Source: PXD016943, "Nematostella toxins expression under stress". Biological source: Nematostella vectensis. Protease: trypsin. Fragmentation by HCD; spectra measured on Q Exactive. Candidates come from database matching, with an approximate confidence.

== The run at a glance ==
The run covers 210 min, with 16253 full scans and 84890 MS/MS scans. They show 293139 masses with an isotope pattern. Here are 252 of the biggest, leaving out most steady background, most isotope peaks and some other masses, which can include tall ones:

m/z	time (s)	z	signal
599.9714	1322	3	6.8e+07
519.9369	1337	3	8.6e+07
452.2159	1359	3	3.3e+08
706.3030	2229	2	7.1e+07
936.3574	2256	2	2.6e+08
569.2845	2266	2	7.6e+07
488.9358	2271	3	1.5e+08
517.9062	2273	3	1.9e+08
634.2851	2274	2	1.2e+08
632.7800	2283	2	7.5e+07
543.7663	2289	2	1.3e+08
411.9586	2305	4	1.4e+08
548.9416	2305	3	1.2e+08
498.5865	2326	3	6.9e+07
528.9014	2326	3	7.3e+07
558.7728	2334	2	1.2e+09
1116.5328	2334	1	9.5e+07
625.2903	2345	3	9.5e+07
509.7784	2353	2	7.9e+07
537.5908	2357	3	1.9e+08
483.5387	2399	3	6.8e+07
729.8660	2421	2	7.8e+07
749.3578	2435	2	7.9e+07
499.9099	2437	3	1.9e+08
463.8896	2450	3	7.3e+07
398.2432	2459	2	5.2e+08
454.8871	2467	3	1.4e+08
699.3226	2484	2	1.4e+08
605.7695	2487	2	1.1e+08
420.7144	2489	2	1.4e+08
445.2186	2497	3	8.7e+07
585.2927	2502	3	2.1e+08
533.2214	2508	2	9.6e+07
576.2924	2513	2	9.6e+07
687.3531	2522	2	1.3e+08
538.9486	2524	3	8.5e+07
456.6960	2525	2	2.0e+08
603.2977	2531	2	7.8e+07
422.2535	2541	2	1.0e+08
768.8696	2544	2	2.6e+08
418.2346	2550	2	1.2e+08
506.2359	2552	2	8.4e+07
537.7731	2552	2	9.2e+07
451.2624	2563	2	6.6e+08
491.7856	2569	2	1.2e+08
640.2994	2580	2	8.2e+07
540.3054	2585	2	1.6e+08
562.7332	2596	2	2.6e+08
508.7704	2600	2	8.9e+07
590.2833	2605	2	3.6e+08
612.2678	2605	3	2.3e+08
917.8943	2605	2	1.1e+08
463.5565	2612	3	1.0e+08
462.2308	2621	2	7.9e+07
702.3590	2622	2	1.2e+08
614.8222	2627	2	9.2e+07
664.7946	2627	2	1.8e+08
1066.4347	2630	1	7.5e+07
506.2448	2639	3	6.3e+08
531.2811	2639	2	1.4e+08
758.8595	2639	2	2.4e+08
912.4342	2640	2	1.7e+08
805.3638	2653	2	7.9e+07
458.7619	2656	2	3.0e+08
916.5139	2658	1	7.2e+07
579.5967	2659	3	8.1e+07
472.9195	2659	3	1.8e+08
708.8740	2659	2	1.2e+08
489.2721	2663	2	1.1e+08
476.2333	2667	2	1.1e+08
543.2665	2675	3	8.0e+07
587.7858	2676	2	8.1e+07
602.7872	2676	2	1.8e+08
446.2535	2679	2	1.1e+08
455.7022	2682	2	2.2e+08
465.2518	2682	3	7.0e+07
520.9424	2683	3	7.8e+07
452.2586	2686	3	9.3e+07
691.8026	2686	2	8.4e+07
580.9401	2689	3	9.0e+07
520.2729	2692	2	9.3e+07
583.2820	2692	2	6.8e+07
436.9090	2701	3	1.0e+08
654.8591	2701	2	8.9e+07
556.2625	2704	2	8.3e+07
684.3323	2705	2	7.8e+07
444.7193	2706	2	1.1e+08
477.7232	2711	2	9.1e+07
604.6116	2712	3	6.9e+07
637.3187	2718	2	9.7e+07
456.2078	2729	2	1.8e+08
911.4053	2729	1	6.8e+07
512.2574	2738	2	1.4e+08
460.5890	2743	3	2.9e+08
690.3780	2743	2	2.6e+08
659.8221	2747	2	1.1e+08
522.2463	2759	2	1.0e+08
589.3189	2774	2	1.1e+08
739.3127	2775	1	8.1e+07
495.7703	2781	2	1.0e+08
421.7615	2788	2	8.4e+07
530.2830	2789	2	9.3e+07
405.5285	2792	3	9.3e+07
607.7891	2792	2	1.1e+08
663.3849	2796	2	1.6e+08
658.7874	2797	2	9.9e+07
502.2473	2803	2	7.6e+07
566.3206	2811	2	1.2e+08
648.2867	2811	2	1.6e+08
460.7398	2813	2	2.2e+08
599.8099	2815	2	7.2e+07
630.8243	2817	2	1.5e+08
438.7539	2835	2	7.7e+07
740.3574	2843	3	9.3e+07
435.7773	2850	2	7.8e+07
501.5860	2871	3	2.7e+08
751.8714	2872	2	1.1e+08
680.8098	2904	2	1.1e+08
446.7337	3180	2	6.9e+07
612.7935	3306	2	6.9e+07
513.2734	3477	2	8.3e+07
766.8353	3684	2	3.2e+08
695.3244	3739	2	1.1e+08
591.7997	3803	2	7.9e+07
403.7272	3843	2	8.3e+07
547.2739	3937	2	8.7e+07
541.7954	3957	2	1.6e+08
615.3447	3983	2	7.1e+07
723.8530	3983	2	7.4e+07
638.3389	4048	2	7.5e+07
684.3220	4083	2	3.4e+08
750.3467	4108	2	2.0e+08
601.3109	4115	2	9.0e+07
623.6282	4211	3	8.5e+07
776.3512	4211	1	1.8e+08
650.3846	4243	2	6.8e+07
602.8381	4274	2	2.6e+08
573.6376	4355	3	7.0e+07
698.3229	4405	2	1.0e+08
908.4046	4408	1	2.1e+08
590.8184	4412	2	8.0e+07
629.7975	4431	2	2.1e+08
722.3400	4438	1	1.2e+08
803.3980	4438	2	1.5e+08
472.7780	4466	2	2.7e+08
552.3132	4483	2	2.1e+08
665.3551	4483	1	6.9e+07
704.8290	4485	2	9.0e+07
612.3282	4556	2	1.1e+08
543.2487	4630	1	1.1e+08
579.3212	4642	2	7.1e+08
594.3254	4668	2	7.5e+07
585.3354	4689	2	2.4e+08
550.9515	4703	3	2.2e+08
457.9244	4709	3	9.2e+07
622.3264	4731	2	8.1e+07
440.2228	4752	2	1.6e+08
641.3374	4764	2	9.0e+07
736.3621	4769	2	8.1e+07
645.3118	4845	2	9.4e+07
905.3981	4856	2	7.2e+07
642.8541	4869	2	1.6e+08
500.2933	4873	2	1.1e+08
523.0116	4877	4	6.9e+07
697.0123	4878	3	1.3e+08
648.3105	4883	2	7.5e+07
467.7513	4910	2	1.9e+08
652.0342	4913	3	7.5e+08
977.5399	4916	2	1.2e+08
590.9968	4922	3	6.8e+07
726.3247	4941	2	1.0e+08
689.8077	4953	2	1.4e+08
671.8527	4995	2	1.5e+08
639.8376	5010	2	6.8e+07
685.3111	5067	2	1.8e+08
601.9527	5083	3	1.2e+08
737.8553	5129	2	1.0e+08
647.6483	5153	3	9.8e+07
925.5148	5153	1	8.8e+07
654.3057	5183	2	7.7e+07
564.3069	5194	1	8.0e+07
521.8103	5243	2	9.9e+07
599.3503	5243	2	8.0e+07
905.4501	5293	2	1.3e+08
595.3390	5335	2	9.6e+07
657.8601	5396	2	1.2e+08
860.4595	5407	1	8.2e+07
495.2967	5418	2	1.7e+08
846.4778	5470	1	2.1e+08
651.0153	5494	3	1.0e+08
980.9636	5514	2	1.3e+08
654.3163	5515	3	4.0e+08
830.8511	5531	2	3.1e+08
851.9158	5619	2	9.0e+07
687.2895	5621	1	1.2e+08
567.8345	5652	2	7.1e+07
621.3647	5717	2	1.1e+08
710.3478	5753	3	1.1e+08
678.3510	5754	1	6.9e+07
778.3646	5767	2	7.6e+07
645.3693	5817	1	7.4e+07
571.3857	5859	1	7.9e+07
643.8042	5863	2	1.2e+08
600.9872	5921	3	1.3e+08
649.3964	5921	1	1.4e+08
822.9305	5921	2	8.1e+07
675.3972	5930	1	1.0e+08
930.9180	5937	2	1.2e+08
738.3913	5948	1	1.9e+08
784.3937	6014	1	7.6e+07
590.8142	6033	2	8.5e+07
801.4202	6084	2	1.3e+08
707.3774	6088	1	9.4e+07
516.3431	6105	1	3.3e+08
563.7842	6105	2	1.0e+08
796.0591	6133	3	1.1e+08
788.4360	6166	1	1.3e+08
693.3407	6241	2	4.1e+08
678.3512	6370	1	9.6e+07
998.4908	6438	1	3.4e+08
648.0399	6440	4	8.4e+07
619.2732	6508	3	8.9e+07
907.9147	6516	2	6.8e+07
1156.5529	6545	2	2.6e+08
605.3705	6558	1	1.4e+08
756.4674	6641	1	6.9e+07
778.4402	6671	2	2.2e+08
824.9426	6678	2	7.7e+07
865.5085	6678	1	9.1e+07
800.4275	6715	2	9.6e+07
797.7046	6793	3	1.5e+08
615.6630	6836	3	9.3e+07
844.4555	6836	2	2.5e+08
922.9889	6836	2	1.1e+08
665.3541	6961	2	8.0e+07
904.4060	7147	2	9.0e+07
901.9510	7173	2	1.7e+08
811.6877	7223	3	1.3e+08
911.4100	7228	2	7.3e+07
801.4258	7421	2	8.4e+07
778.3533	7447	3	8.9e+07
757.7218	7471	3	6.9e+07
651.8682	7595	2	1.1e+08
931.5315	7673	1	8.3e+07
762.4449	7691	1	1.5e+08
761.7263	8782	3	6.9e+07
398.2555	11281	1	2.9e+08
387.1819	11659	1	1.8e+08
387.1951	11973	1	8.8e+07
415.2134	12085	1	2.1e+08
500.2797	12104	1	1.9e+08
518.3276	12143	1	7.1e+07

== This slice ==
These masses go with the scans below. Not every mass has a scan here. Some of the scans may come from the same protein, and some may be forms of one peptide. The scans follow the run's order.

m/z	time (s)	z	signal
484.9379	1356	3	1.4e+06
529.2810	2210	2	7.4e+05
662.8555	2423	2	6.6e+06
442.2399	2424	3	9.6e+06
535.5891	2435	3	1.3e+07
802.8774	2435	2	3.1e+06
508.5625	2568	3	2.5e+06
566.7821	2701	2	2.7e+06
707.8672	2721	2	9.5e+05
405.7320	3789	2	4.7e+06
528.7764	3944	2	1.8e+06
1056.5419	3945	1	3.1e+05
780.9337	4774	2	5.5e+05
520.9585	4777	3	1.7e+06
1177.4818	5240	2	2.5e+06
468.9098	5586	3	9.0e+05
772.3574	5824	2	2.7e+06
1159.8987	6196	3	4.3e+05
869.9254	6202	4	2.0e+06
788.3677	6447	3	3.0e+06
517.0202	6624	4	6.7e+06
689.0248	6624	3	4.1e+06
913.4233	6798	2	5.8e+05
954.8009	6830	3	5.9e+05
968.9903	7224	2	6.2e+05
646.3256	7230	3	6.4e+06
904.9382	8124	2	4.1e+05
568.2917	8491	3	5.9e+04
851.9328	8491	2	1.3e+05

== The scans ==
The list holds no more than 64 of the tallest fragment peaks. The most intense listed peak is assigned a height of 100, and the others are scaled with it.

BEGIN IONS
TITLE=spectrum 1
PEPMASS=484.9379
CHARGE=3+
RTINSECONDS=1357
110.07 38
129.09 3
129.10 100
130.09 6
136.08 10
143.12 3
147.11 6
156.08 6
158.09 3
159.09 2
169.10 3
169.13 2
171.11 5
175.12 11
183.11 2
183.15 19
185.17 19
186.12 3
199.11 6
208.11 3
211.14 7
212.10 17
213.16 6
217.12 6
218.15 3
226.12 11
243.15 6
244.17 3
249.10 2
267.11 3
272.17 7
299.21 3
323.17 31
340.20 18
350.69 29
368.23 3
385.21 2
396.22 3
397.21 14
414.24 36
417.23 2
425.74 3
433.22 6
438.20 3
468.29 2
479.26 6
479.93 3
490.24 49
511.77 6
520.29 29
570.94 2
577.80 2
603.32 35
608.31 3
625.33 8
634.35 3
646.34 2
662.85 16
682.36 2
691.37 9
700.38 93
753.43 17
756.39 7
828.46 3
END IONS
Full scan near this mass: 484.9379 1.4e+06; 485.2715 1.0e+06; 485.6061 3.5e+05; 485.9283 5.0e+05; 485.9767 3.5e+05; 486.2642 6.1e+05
Best match: KGLDPNKPLGSNGR 99%
Marked peaks: 143.12: int(GL-CO); 158.09: y1-NH3; 169.10: b2-NH3; 171.11: int(GL); 175.12: y1; 183.15: int(PL-CO); 186.12: b2; 199.11: b4-NH3++; 208.11: y4-H2O++; 211.14: int(PL); 212.10: int(PN); 243.15: int(NK); 299.21: b3; 340.20: int(PNK); 350.69: y7++; 396.22: b4-H2O; 397.21: b4-NH3; 414.24: b4; 417.23: b8-NH3++; 425.74: b8++; 433.22: y4; 479.26: precursor-NH3+++; 490.24: y5; 511.77: y10-NH3++; 520.29: y10++; 577.80: y11++; 603.32: y6; 608.31: b6-NH3; 625.33: b6; 662.85: y13++; 682.36: y7-H2O; 700.38: y7; 753.43: b7

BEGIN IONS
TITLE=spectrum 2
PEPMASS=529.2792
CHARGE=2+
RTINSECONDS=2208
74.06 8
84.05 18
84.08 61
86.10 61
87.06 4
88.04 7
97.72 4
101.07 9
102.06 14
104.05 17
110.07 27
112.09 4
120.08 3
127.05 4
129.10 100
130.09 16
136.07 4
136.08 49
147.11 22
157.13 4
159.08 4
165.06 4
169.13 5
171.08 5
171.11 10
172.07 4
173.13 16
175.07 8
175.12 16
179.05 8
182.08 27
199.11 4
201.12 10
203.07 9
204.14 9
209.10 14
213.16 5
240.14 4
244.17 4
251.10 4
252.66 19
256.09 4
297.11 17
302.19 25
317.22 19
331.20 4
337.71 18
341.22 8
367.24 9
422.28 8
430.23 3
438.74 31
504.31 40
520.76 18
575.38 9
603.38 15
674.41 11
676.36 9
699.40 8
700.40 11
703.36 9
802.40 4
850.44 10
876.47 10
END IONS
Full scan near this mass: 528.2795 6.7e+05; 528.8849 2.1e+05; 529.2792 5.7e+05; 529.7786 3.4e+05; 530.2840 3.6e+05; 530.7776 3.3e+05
Best match: RPIHVASDY 98%
Marked peaks: 86.10: Imm-L/I; 88.04: Imm-D; 110.07: Imm-H; 112.09: Imm-R-NH3; 136.08: Imm-Y; 159.08: int(AS); 171.11: int(VA); 175.07: int(SD-CO); 182.08: y1; 203.07: int(SD); 252.66: b4++; 297.11: y2; 302.19: b5++; 337.71: b6++; 367.24: b3; 438.74: b8++; 504.31: b4; 520.76: precursor-NH3++; 603.38: b5; 674.41: b6; 876.47: b8

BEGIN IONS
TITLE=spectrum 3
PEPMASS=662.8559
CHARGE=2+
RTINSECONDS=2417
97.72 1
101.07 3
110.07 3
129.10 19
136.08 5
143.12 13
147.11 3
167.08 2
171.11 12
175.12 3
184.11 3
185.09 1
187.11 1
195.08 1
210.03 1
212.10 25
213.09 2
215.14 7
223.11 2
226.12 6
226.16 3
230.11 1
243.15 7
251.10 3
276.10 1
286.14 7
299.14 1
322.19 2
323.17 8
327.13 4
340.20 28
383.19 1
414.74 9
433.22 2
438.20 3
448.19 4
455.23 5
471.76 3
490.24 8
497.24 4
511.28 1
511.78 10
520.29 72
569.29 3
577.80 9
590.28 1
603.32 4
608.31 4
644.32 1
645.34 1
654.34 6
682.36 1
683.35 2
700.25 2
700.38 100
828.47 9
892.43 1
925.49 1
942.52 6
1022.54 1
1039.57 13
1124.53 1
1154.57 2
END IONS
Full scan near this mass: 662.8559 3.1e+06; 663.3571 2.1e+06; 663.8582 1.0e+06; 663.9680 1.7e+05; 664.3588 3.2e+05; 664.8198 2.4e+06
Compared with scan 1, this peptide measures about 128.09 Da lighter. Shared peaks include that scan's y1, y4, y5, y6, y7, y10++ and y11++. Moved by the same mass: scan 1's b3 to 171.11 (b2 here), b4 to 286.14 (b3 here), b6 to 497.24 (b5 here).
Best match: GLDPNKPLGSNGR 99%
Marked peaks: 143.12: a2; 171.11: b2; 175.12: y1; 184.11: int(PN-CO); 185.09: int(DP-CO); 212.10: int(PN); 213.09: int(DP); 226.16: int(KP); 243.15: int(NK); 286.14: b3; 327.13: int(DPN); 340.20: int(PNK); 383.19: b4; 414.74: y8++; 433.22: y4; 455.23: int(DPNK); 471.76: y9++; 490.24: y5; 497.24: b5; 511.28: y10-H2O++; 511.78: y10-NH3++; 520.29: y10++; 569.29: y11-NH3++; 577.80: y11++; 603.32: y6; 608.31: b6-NH3; 654.34: precursor-NH3++; 682.36: y7-H2O; 683.35: y7-NH3; 700.38: y7; 828.47: y8; 925.49: y9-NH3; 942.52: y9; 1022.54: y10-NH3; 1039.57: y10

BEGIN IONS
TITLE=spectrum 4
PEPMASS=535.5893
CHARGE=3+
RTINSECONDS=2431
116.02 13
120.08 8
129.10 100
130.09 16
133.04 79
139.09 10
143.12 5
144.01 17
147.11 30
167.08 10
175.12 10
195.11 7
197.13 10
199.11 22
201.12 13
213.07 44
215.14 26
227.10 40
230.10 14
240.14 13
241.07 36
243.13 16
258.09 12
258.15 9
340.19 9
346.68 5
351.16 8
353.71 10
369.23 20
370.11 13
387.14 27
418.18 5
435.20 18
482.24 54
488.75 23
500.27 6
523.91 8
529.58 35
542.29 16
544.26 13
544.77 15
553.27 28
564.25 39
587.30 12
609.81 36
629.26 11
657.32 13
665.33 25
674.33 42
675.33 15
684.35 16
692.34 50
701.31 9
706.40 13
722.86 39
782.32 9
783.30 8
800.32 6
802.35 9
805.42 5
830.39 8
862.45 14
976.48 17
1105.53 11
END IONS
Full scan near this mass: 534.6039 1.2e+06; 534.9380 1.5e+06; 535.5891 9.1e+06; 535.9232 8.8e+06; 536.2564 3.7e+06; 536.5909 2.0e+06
Best match: C(cam)PEIENGIKEC(cam)QK 99%
Marked peaks: 129.10: y1-H2O; 130.09: y1-NH3; 133.04: a1; 147.11: y1; 199.11: int(PE-CO); 215.14: int(EI-CO); 227.10: int(PE); 230.10: a2; 243.13: int(EI); 258.09: b2; 258.15: y2-NH3; 340.19: int(PEI); 346.68: y5++; 387.14: b3; 418.18: y3-NH3; 435.20: y3; 482.24: y12+++; 488.75: y8++; 529.58: precursor-H2O+++; 544.26: y9-H2O++; 544.77: y9-H2O++ M+1; 553.27: y9++; 564.25: y4; 609.81: y10++; 629.26: b5; 665.33: y11-H2O++; 674.33: y11++; 692.34: y5; 722.86: y12++; 782.32: b7-H2O; 783.30: b7-NH3; 805.42: y6; 862.45: y7; 976.48: y8; 1105.53: y9

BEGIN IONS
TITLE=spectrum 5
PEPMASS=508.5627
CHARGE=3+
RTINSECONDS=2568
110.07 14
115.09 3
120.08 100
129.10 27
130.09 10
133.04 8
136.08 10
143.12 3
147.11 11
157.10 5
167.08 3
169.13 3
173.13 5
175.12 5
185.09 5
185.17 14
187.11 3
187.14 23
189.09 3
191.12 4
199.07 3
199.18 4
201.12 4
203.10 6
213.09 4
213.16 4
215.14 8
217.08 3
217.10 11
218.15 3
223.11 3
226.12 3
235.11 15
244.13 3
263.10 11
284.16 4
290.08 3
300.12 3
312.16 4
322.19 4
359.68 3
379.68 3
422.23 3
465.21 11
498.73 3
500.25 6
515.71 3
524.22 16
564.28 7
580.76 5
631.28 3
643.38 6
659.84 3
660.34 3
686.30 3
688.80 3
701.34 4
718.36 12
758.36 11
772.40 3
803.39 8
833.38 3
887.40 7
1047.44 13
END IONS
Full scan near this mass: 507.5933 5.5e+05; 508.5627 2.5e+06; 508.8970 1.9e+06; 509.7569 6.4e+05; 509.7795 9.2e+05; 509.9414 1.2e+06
Best match: FDTIC(cam)EGHVSC(cam)AK 99%
Marked peaks: 110.07: Imm-H; 120.08: Imm-F; 129.10: y1-H2O; 130.09: y1-NH3; 133.04: Imm-C(cam); 147.11: y1; 187.11: int(VS); 187.14: int(TI-CO); 189.09: int(DT-CO); 199.07: int(DT-H2O); 201.12: y2-NH3; 215.14: int(TI); 217.08: int(DT); 218.15: y2; 235.11: a2; 263.10: b2; 290.08: int(C(cam)E); 379.68: y7++; 465.21: y4; 515.71: y9-NH3++; 524.22: y9++; 564.28: y5; 580.76: y10++; 631.28: y11++; 688.80: y12++; 701.34: y6; 758.36: y7; 887.40: y8; 1047.44: y9

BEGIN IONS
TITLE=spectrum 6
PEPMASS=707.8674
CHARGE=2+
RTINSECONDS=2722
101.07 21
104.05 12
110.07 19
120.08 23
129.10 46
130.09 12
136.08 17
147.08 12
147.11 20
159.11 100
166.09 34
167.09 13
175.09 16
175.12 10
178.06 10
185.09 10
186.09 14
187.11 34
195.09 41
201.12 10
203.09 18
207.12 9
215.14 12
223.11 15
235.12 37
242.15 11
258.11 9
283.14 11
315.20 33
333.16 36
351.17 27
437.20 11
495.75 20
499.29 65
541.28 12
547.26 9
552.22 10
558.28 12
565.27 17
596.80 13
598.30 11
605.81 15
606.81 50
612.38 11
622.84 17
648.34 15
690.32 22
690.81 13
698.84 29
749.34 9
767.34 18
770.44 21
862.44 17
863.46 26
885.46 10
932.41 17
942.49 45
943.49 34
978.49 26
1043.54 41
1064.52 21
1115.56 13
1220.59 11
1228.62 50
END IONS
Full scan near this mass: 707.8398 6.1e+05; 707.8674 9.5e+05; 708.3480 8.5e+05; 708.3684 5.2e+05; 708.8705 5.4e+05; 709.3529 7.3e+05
Best match: SVGGATGDGTLPSPAK 99%
Marked peaks: 129.10: y1-H2O; 130.09: y1-NH3; 147.11: y1; 159.11: a2; 186.09: int(GGA); 187.11: b2; 201.12: y2-NH3; 283.14: b4-H2O; 315.20: y3; 499.29: y5; 605.81: y14-H2O++; 612.38: y6; 770.44: y8; 942.49: y10; 1043.54: y11; 1228.62: y14

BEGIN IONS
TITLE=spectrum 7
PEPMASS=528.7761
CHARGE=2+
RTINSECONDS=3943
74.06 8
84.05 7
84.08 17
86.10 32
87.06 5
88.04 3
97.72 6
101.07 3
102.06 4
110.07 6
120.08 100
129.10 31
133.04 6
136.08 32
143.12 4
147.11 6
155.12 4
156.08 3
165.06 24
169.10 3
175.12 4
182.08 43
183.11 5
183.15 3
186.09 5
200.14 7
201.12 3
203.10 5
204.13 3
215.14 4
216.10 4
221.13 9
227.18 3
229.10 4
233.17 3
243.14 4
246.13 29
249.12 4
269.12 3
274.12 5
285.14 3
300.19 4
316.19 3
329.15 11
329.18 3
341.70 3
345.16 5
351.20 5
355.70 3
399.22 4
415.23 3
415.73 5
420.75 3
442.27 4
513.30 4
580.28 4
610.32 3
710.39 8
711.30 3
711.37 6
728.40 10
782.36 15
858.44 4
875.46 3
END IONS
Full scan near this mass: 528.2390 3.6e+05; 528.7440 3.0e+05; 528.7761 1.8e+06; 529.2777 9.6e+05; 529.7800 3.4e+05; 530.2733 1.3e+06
Best match: AKELANTFY 98%
Marked peaks: 74.06: Imm-T; 84.05: Imm-E-H2O; 84.08: Imm-K-NH3; 86.10: Imm-L/I; 87.06: Imm-N; 102.06: Imm-E; 120.08: Imm-F; 136.08: Imm-Y; 182.08: y1; 183.11: b2-NH3; 186.09: int(AN); 200.14: b2; 215.14: int(EL-CO); 216.10: int(NT); 221.13: int(TF-CO); 243.14: int(EL); 249.12: int(TF); 329.15: y2; 329.18: b3; 355.70: b7-H2O++; 442.27: b4; 513.30: b5; 610.32: b6-NH3; 710.39: b7-H2O; 711.37: b7-NH3; 728.40: b7; 858.44: b8-NH3; 875.46: b8

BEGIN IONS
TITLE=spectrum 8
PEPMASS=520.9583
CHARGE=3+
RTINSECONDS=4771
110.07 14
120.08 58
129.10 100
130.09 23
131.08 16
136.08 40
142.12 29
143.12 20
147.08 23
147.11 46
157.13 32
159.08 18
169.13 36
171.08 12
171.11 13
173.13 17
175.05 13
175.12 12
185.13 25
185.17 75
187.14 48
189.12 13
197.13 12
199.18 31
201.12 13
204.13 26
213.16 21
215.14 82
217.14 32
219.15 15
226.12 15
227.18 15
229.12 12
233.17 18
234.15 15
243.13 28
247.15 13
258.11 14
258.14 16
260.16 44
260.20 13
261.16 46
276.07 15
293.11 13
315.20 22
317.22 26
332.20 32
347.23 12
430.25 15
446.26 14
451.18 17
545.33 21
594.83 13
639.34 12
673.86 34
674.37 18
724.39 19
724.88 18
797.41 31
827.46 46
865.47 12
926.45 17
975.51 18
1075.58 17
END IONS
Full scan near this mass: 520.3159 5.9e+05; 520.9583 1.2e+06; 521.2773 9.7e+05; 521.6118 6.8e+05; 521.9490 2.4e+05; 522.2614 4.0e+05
Best match: ITSADNSEIKELLK 90%
Marked peaks: 129.10: y1-H2O; 130.09: y1-NH3; 147.11: y1; 187.14: y3++; 197.13: b2-H2O; 215.14: b2; 260.20: y2; 594.83: y10++; 673.86: y12++; 724.39: y13++

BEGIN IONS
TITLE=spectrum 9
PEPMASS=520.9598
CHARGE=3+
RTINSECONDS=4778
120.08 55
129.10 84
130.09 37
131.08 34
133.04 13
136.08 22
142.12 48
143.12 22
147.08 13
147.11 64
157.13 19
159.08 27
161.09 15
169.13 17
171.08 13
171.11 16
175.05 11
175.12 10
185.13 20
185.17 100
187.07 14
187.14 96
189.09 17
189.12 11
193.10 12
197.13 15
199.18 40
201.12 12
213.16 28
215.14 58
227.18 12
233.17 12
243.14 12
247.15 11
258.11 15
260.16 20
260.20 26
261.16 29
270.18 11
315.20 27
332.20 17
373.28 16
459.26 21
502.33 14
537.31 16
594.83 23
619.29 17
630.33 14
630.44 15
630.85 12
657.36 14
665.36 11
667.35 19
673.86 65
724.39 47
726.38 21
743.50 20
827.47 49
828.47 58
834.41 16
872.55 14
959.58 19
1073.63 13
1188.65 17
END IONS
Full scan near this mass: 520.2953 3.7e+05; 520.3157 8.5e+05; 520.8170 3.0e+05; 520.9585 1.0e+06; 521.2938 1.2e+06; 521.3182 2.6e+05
Same precursor as scan 8 and at about the same time. The peaks in common include that scan's b2, y1, y2, y3++, y10++, y12++ and y13++.
Best match: ITSADNSEIKELLK 99%
Marked peaks: 129.10: y1-H2O; 130.09: y1-NH3; 147.11: y1; 187.14: y3++; 197.13: b2-H2O; 215.14: b2; 260.20: y2; 373.28: y3; 502.33: y4; 537.31: y9++; 594.83: y10++; 665.36: y12-NH3++; 673.86: y12++; 724.39: y13++; 743.50: y6; 872.55: y7; 959.58: y8; 1073.63: y9; 1188.65: y10

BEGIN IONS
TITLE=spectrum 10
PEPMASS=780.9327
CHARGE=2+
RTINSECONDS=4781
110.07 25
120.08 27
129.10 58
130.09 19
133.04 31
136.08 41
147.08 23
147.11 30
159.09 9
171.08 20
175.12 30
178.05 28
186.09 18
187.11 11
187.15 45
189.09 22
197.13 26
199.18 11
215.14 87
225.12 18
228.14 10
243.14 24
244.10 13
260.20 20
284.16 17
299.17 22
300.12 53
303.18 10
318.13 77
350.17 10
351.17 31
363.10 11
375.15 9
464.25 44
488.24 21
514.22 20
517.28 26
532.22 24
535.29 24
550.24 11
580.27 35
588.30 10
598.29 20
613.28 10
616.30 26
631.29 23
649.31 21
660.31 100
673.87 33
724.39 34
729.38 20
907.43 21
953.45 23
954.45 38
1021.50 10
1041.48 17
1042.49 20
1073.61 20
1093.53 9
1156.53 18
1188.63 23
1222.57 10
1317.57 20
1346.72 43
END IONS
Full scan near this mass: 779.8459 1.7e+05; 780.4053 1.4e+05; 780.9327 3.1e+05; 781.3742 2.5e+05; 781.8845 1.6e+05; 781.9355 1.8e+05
Same neutral mass as scan 8, at another charge and at about the same time. Shared peaks include that scan's b2, y1, y2, y12++ and y13++.
Best match: ITSADNSEIKELLK 85%
Marked peaks: 129.10: y1-H2O; 130.09: y1-NH3; 147.11: y1; 187.15: a2; 197.13: b2-H2O; 215.14: b2; 260.20: y2; 284.16: b3-H2O; 375.15: int(TSAD); 488.24: b5; 673.87: y12++; 724.39: y13++; 1073.61: y9; 1188.63: y10; 1346.72: y12

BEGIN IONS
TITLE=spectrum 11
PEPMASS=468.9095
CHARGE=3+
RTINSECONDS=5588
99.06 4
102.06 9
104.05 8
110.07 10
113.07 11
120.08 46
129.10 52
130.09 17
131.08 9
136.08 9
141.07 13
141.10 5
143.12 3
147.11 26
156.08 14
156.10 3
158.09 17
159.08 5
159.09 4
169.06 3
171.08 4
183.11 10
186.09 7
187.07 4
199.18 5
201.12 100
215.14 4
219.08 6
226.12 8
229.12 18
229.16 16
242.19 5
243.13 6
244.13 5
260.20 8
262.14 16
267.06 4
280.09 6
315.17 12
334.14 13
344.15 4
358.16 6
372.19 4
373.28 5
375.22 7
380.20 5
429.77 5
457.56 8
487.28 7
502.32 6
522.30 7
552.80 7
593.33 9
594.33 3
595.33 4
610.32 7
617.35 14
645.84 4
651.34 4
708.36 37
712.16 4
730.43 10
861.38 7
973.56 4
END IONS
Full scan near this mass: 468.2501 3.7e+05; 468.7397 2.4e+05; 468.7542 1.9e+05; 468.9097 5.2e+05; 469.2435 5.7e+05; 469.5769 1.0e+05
Best match: NADMDKIDELLK 99%
Marked peaks: 102.06: Imm-E; 104.05: Imm-M; 129.10: y1-H2O; 130.09: y1-NH3; 147.11: y1; 158.09: a2; 169.06: b2-NH3; 186.09: b2; 242.19: y2-H2O; 260.20: y2; 358.16: int(IDE); 373.28: y3; 429.77: y7++; 487.28: y8++; 502.32: y4; 552.80: y9++; 610.32: y10++; 617.35: y5; 645.84: y11++; 730.43: y6; 973.56: y8

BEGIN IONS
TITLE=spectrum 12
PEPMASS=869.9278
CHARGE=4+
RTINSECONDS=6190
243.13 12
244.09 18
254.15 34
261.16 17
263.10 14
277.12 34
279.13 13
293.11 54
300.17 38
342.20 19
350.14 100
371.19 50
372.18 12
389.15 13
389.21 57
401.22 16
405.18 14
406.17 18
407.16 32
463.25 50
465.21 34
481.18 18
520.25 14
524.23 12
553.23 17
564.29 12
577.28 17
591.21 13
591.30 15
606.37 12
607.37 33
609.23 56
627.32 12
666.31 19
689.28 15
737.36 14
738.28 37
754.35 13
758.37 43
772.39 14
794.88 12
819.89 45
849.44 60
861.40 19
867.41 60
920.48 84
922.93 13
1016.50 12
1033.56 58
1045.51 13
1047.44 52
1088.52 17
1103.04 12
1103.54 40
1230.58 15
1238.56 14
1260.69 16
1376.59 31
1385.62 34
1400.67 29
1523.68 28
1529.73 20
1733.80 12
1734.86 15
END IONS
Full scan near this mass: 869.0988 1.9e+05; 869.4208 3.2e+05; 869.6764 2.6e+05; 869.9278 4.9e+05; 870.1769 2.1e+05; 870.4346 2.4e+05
Best match: LVESGADVNVKDTNGIEPLFDTIC(cam)EGHVSC(cam)AK via the M+2 peak 80%; or LVESGADVNVKDTN(deam)GIEPLFDTIC(cam)EGHVSC(cam)AK via the M+1 peak 10%
The 1 Da shift has two readings: isotope or deamidation.
Marked peaks, assuming the first: 342.20: b3; 465.21: y4; 524.23: y9++; 564.29: y5; 758.37: y7; 867.41: y15++; 922.93: y16-H2O++; 1047.44: y9; 1376.59: y12; 1523.68: y13; 1733.80: y15

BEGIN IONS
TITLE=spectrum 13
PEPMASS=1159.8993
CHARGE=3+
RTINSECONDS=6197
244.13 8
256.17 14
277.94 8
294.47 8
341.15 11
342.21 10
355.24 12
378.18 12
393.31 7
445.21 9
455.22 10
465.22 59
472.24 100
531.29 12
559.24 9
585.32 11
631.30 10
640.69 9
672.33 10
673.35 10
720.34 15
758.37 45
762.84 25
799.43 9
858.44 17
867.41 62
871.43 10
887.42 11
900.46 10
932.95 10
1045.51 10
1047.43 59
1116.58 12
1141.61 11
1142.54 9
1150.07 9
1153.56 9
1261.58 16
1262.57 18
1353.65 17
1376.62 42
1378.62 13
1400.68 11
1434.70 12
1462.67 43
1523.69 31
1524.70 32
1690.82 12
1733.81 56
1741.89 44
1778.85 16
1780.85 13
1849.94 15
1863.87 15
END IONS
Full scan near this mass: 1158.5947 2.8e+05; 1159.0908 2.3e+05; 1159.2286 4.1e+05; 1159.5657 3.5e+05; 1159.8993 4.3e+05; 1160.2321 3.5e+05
Best match: LVESGADVNVKDTNGIEPLFDTIC(cam)EGHVSC(cam)AK via the M+3 peak 80%; or LVESGADVNVKDTN(deam)GIEPLFDTIC(cam)EGHVSC(cam)AK via the M+2 peak 5%
The 1 Da shift has two readings: isotope or deamidation.
Marked peaks, assuming the first: 244.13: int(KD); 342.21: b3; 378.18: y3; 465.22: y4; 631.30: y11++; 672.33: b7; 758.37: y7; 867.41: y15++; 871.43: b17++; 887.42: y8; 1047.43: y9; 1261.58: y11; 1262.57: y11 M+1; 1376.62: y12; 1523.69: y13; 1524.70: y13 M+1; 1733.81: y15; 1741.89: b17

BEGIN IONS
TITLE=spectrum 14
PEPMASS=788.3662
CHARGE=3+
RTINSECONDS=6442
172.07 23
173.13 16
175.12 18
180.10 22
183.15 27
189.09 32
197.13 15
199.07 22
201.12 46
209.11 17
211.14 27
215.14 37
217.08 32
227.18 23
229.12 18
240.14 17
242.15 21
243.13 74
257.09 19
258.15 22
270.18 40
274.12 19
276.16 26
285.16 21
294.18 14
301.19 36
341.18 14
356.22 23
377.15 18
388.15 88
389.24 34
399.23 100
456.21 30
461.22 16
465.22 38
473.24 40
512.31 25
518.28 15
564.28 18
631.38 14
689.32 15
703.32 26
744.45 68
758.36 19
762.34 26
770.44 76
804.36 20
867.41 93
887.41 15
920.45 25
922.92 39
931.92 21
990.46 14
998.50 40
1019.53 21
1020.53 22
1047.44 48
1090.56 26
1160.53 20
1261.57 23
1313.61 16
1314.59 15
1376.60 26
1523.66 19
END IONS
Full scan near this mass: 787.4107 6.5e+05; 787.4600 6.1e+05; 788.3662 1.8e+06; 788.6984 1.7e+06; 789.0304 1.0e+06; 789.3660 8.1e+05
Relative to scan 5, the neutral mass is about 839.41 Da heavier. Shared peaks include scan 5's y4, y5, y7, y8 and y9.
Best match: DTNGIEPLFDTIC(cam)EGHVSC(cam)AK 99%
Marked peaks: 189.09: a2; 199.07: b2-H2O; 201.12: y2-NH3; 217.08: b2; 285.16: int(NGI); 388.15: b4; 465.22: y4; 473.24: int(PLFD); 564.28: y5; 758.36: y7; 762.34: y13++; 867.41: y15++; 887.41: y8; 922.92: y16-H2O++; 931.92: y16++; 1047.44: y9; 1160.53: y10; 1261.57: y11; 1376.60: y12; 1523.66: y13

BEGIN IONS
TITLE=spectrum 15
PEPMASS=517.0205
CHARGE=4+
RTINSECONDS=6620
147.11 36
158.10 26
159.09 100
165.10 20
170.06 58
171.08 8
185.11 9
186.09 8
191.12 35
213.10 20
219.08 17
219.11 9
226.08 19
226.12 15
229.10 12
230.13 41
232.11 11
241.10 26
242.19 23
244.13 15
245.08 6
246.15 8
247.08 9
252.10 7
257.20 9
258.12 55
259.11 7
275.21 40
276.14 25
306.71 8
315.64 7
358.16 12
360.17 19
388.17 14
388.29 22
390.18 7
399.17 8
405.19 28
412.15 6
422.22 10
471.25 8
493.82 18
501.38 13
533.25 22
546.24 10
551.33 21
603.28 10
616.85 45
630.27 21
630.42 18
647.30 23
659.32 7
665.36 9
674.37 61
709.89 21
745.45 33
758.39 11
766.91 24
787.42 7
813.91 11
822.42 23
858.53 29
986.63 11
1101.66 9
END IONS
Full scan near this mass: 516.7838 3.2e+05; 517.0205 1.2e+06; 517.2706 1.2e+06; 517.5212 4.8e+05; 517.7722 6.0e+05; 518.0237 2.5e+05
Best match: WAFQNADMDKIDELLKK 99%
Marked peaks: 147.11: y1; 159.09: Imm-W; 186.09: int(NA); 191.12: int(AF-CO); 219.08: int(DM-CO); 219.11: int(AF); 230.13: a2; 242.19: int(KI); 244.13: int(DK); 245.08: int(DE); 247.08: int(DM); 257.20: y2-H2O; 258.12: b2; 275.21: y2; 276.14: int(FQ); 306.71: y5-H2O++; 358.16: int(IDE); 388.29: y3; 390.18: int(FQN); 405.19: b3; 471.25: int(IDEL); 493.82: y8++; 501.38: y4; 533.25: b4; 551.33: y9++; 616.85: y10++; 630.27: b5-NH3; 630.42: y5; 647.30: b5; 665.36: y11-H2O++; 674.37: y11++; 709.89: y12++; 745.45: y6; 758.39: y13-NH3++; 766.91: y13++; 822.42: y14-NH3++; 858.53: y7; 986.63: y8; 1101.66: y9

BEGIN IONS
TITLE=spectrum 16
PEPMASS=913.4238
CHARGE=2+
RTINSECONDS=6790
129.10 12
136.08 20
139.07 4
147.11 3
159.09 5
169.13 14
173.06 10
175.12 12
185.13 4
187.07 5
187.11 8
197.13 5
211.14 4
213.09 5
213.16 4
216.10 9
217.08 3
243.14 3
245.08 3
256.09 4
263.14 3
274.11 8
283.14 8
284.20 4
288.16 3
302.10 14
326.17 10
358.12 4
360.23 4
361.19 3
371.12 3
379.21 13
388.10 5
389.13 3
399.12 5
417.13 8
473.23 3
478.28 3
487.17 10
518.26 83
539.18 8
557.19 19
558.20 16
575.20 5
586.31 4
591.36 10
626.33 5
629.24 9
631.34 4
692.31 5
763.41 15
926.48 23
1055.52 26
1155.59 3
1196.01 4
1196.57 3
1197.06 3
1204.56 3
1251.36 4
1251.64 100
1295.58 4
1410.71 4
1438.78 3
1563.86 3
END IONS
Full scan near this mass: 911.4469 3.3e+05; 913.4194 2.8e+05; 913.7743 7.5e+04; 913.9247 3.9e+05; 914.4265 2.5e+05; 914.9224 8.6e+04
Best match: DGEDGTPVEYGDIVGFR 99%
Marked peaks: 136.08: Imm-Y; 169.13: int(PV-CO); 173.06: b2; 175.12: y1; 187.07: int(GE); 197.13: int(PV); 213.16: int(IV); 217.08: int(ED-CO); 245.08: int(ED); 274.11: a3; 302.10: b3; 326.17: int(PVE); 379.21: y3; 389.13: a4; 399.12: b4-H2O; 417.13: b4; 478.28: y4; 557.19: b6-H2O; 575.20: b6; 591.36: y5; 626.33: y11++; 763.41: y7; 926.48: y8; 1055.52: y9; 1251.64: y11

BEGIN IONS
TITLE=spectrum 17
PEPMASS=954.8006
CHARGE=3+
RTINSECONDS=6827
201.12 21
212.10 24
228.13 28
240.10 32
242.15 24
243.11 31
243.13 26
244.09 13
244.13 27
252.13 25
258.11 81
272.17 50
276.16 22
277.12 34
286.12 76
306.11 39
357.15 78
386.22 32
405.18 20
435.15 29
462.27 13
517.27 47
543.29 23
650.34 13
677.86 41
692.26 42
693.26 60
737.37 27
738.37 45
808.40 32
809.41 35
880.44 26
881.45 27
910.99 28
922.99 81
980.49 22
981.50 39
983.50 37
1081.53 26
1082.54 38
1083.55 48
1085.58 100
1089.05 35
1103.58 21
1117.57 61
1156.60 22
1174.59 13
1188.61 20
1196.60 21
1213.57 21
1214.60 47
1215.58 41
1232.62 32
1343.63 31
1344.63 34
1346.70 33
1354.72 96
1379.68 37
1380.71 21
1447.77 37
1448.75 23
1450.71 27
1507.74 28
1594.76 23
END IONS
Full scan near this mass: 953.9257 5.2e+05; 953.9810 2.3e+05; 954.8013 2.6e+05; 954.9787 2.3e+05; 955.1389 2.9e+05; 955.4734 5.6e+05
Best match: (carb)-GANANGTGPDGSPYITSADNSEIKELLK 35%
Marked peaks: 286.12: b3; 357.15: b4; 910.99: y16++; 1089.05: y20++; 1117.57: y21++; 1196.60: y23++; 1346.70: y12; 1447.77: y13

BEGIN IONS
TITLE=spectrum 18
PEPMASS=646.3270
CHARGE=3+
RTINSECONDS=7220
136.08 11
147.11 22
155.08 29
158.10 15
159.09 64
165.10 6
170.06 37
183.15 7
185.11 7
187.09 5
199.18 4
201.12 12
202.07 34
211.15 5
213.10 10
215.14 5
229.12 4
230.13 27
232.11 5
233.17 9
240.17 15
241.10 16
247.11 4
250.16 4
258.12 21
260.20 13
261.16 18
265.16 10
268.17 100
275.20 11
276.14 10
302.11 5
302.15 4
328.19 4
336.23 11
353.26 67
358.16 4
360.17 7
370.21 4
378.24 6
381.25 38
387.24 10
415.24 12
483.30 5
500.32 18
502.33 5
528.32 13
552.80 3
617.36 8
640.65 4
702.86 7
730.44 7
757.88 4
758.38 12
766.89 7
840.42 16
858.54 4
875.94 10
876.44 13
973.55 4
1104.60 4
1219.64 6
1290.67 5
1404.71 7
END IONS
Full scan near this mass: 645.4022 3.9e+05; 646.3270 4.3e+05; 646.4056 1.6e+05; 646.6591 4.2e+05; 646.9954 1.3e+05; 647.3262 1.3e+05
Relative to scan 15, the neutral mass is about 128.09 Da lighter. The peaks in common include that scan's b2 and y1. Moved by the same mass: that scan's y3 to 260.20 (y2 here), y5 to 502.33 (y4 here), y6 to 617.36 (y5 here), y7 to 730.44 (y6 here), y8 to 858.54 (y7 here).
Best match: WAFQNADMDKIDELLK 99%
Marked peaks: 147.11: y1; 159.09: Imm-W; 230.13: a2; 258.12: b2; 260.20: y2; 358.16: int(IDE); 502.33: y4; 552.80: y9++; 617.36: y5; 640.65: precursor-NH3+++; 702.86: y12++; 730.44: y6; 757.88: y13-H2O++; 758.38: y13-NH3++; 766.89: y13++; 840.42: y14++; 858.54: y7; 875.94: y15++; 876.44: y15++ M+1; 973.55: y8; 1104.60: y9; 1219.64: y10; 1290.67: y11; 1404.71: y12

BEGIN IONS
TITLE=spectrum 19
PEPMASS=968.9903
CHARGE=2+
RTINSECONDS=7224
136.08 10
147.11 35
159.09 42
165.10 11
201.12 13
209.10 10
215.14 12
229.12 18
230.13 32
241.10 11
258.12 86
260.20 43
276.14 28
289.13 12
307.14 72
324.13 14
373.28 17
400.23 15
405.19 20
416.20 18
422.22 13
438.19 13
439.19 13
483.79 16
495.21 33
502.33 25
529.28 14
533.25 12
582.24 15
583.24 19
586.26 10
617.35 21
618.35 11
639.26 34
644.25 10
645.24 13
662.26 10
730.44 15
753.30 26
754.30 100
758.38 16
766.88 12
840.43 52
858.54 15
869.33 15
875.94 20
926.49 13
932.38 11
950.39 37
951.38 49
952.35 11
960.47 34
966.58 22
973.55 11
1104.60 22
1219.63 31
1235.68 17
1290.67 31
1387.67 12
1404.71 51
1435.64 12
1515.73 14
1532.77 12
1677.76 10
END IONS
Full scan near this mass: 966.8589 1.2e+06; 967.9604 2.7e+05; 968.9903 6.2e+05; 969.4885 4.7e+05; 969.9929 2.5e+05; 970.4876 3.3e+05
The same neutral mass as scan 18, at another charge and at about the same time. Recurring here: scan 18's y8, y9, y10, y11, y12, y13++, y14++ and y15++.
Best match: WAFQNADMDKIDELLK 90%
Marked peaks: 147.11: y1; 159.09: Imm-W; 201.12: int(ID-CO); 229.12: int(ID); 230.13: a2; 258.12: b2; 260.20: y2; 276.14: int(FQ); 373.28: y3; 405.19: b3; 502.33: y4; 533.25: b4; 617.35: y5; 730.44: y6; 758.38: y13-NH3++; 766.88: y13++; 840.43: y14++; 858.54: y7; 875.94: y15++; 960.47: precursor-NH3++; 973.55: y8; 1104.60: y9; 1219.63: y10; 1290.67: y11; 1387.67: y12-NH3; 1404.71: y12; 1435.64: b12; 1515.73: y13-NH3; 1532.77: y13; 1677.76: b14

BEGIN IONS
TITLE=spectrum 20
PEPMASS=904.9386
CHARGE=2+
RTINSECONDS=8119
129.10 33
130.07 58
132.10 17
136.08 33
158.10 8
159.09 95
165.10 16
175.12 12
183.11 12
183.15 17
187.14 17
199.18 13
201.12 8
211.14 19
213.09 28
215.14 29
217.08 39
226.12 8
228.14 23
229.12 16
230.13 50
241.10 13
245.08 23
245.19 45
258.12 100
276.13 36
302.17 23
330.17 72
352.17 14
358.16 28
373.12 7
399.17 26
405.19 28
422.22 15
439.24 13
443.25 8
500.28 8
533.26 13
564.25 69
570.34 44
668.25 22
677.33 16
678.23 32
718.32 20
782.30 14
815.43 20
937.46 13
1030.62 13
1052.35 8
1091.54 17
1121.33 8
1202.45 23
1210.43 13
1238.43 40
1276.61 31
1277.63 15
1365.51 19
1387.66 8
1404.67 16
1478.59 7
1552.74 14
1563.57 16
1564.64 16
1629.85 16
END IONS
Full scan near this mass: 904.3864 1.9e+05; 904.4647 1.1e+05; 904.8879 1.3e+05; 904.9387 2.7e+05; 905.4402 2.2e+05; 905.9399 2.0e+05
Compared with scan 18, the neutral mass is about 128.10 Da lighter. Recurring here: scan 18's b2. Moved by the same mass: scan 18's y2 to 132.10 (y1 here), y10 to 1091.54 (y9 here), y12 to 1276.61 (y11 here).
Best match: WAFQNADMDKIDELL 65%
Marked peaks: 132.10: y1; 159.09: Imm-W; 230.13: a2; 245.19: y2; 258.12: b2; 358.16: int(IDE); 405.19: b3; 533.26: b4; 718.32: b6; 1091.54: y9; 1276.61: y11; 1387.66: y12-NH3; 1404.67: y12; 1564.64: b13

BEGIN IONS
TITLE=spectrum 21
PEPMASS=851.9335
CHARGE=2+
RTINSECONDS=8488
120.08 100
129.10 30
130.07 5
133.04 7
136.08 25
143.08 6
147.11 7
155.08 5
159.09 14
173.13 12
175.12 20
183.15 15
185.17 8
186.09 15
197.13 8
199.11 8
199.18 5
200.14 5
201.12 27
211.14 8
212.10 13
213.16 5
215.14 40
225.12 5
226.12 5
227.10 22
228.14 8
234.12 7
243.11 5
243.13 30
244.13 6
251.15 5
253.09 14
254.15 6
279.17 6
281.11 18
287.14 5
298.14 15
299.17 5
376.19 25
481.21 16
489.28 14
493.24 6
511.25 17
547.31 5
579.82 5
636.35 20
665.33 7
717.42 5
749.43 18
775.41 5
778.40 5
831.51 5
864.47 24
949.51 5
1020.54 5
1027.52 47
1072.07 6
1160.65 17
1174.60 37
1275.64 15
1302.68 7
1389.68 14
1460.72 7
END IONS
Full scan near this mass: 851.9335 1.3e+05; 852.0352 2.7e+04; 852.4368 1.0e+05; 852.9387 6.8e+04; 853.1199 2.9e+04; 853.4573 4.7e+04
Best match: ELANTFYDLFLGGSR 99%
Marked peaks: 120.08: Imm-F; 136.08: Imm-Y; 175.12: y1; 186.09: int(AN); 215.14: a2; 225.12: b2-H2O; 228.14: int(LGG); 243.13: b2; 287.14: int(ANT); 299.17: int(LAN); 376.19: y4; 489.28: y5; 511.25: b5-H2O; 636.35: y6; 749.43: y7; 778.40: y14-H2O++; 864.47: y8; 1027.52: y9; 1174.60: y10; 1275.64: y11; 1389.68: y12; 1460.72: y13

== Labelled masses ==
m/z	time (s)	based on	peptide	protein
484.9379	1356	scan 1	KGLDPNKPLGSNGR	Myotrophin (A7RZH7)
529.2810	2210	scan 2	RPIHVASDY	Myotrophin (A7RZH7)
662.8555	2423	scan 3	GLDPNKPLGSNGR	Myotrophin (A7RZH7)
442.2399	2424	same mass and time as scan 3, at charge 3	GLDPNKPLGSNGR	Myotrophin (A7RZH7)
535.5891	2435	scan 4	C(cam)PEIENGIKEC(cam)QK	GH18 domain-containing protein (A7SSA8)
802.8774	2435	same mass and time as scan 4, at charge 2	C(cam)PEIENGIKEC(cam)QK	GH18 domain-containing protein (A7SSA8)
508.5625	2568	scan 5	FDTIC(cam)EGHVSC(cam)AK	Myotrophin (A7RZH7)
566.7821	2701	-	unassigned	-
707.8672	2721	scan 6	SVGGATGDGTLPSPAK	GH18 domain-containing protein (A7SSA8)
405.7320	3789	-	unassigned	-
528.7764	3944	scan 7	AKELANTFY	GH18 domain-containing protein (A7SSA8)
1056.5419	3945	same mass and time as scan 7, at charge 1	AKELANTFY	GH18 domain-containing protein (A7SSA8)
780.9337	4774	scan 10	ITSADNSEIKELLK	Myotrophin (A7RZH7)
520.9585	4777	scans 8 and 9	ITSADNSEIKELLK	Myotrophin (A7RZH7)
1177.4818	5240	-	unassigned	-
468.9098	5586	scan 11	NADMDKIDELLK	Myotrophin (A7RZH7)
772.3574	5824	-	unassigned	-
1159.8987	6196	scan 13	LVESGADVNVKDTNGIEPLFDTIC(cam)EGHVSC(cam)AK via the M+3 peak (uncertain)	Myotrophin (A7RZH7)
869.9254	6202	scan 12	LVESGADVNVKDTNGIEPLFDTIC(cam)EGHVSC(cam)AK via the M+2 peak (uncertain)	Myotrophin (A7RZH7)
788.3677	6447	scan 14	DTNGIEPLFDTIC(cam)EGHVSC(cam)AK	Myotrophin (A7RZH7)
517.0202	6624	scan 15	WAFQNADMDKIDELLKK	Myotrophin (A7RZH7)
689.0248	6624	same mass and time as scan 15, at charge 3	WAFQNADMDKIDELLKK	Myotrophin (A7RZH7)
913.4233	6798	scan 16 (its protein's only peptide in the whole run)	DGEDGTPVEYGDIVGFR	Uncharacterized protein (A7RLP7) (rests on one peptide)
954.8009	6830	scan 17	(carb)-GANANGTGPDGSPYITSADNSEIKELLK (only a guess)	Myotrophin (A7RZH7), if the peptide is right
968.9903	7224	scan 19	WAFQNADMDKIDELLK	Myotrophin (A7RZH7)
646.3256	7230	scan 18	WAFQNADMDKIDELLK	Myotrophin (A7RZH7)
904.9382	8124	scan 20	WAFQNADMDKIDELL (uncertain)	Myotrophin (A7RZH7), if the peptide is right
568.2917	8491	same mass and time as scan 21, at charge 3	ELANTFYDLFLGGSR	GH18 domain-containing protein (A7SSA8)
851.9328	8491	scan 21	ELANTFYDLFLGGSR	GH18 domain-containing protein (A7SSA8)

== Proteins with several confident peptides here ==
- Scans 1, 2, 3, 5, 8, 9, 10, 11, 12, 13, 14, 15, 18 and 19: 10 peptides of Myotrophin (NEMVEDRAFT_v1g241764, A7RZH7). These scans cover residues 7-45, 54-85 and 105-118 of its 123 residues. Scans 17 and 20 may belong here too.
- Scans 4, 6, 7 and 21: 4 peptides of GH18 domain-containing protein (NEMVEDRAFT_v1g129669, A7SSA8). These scans cover residues 31-43 and 51-83 of its 213 residues.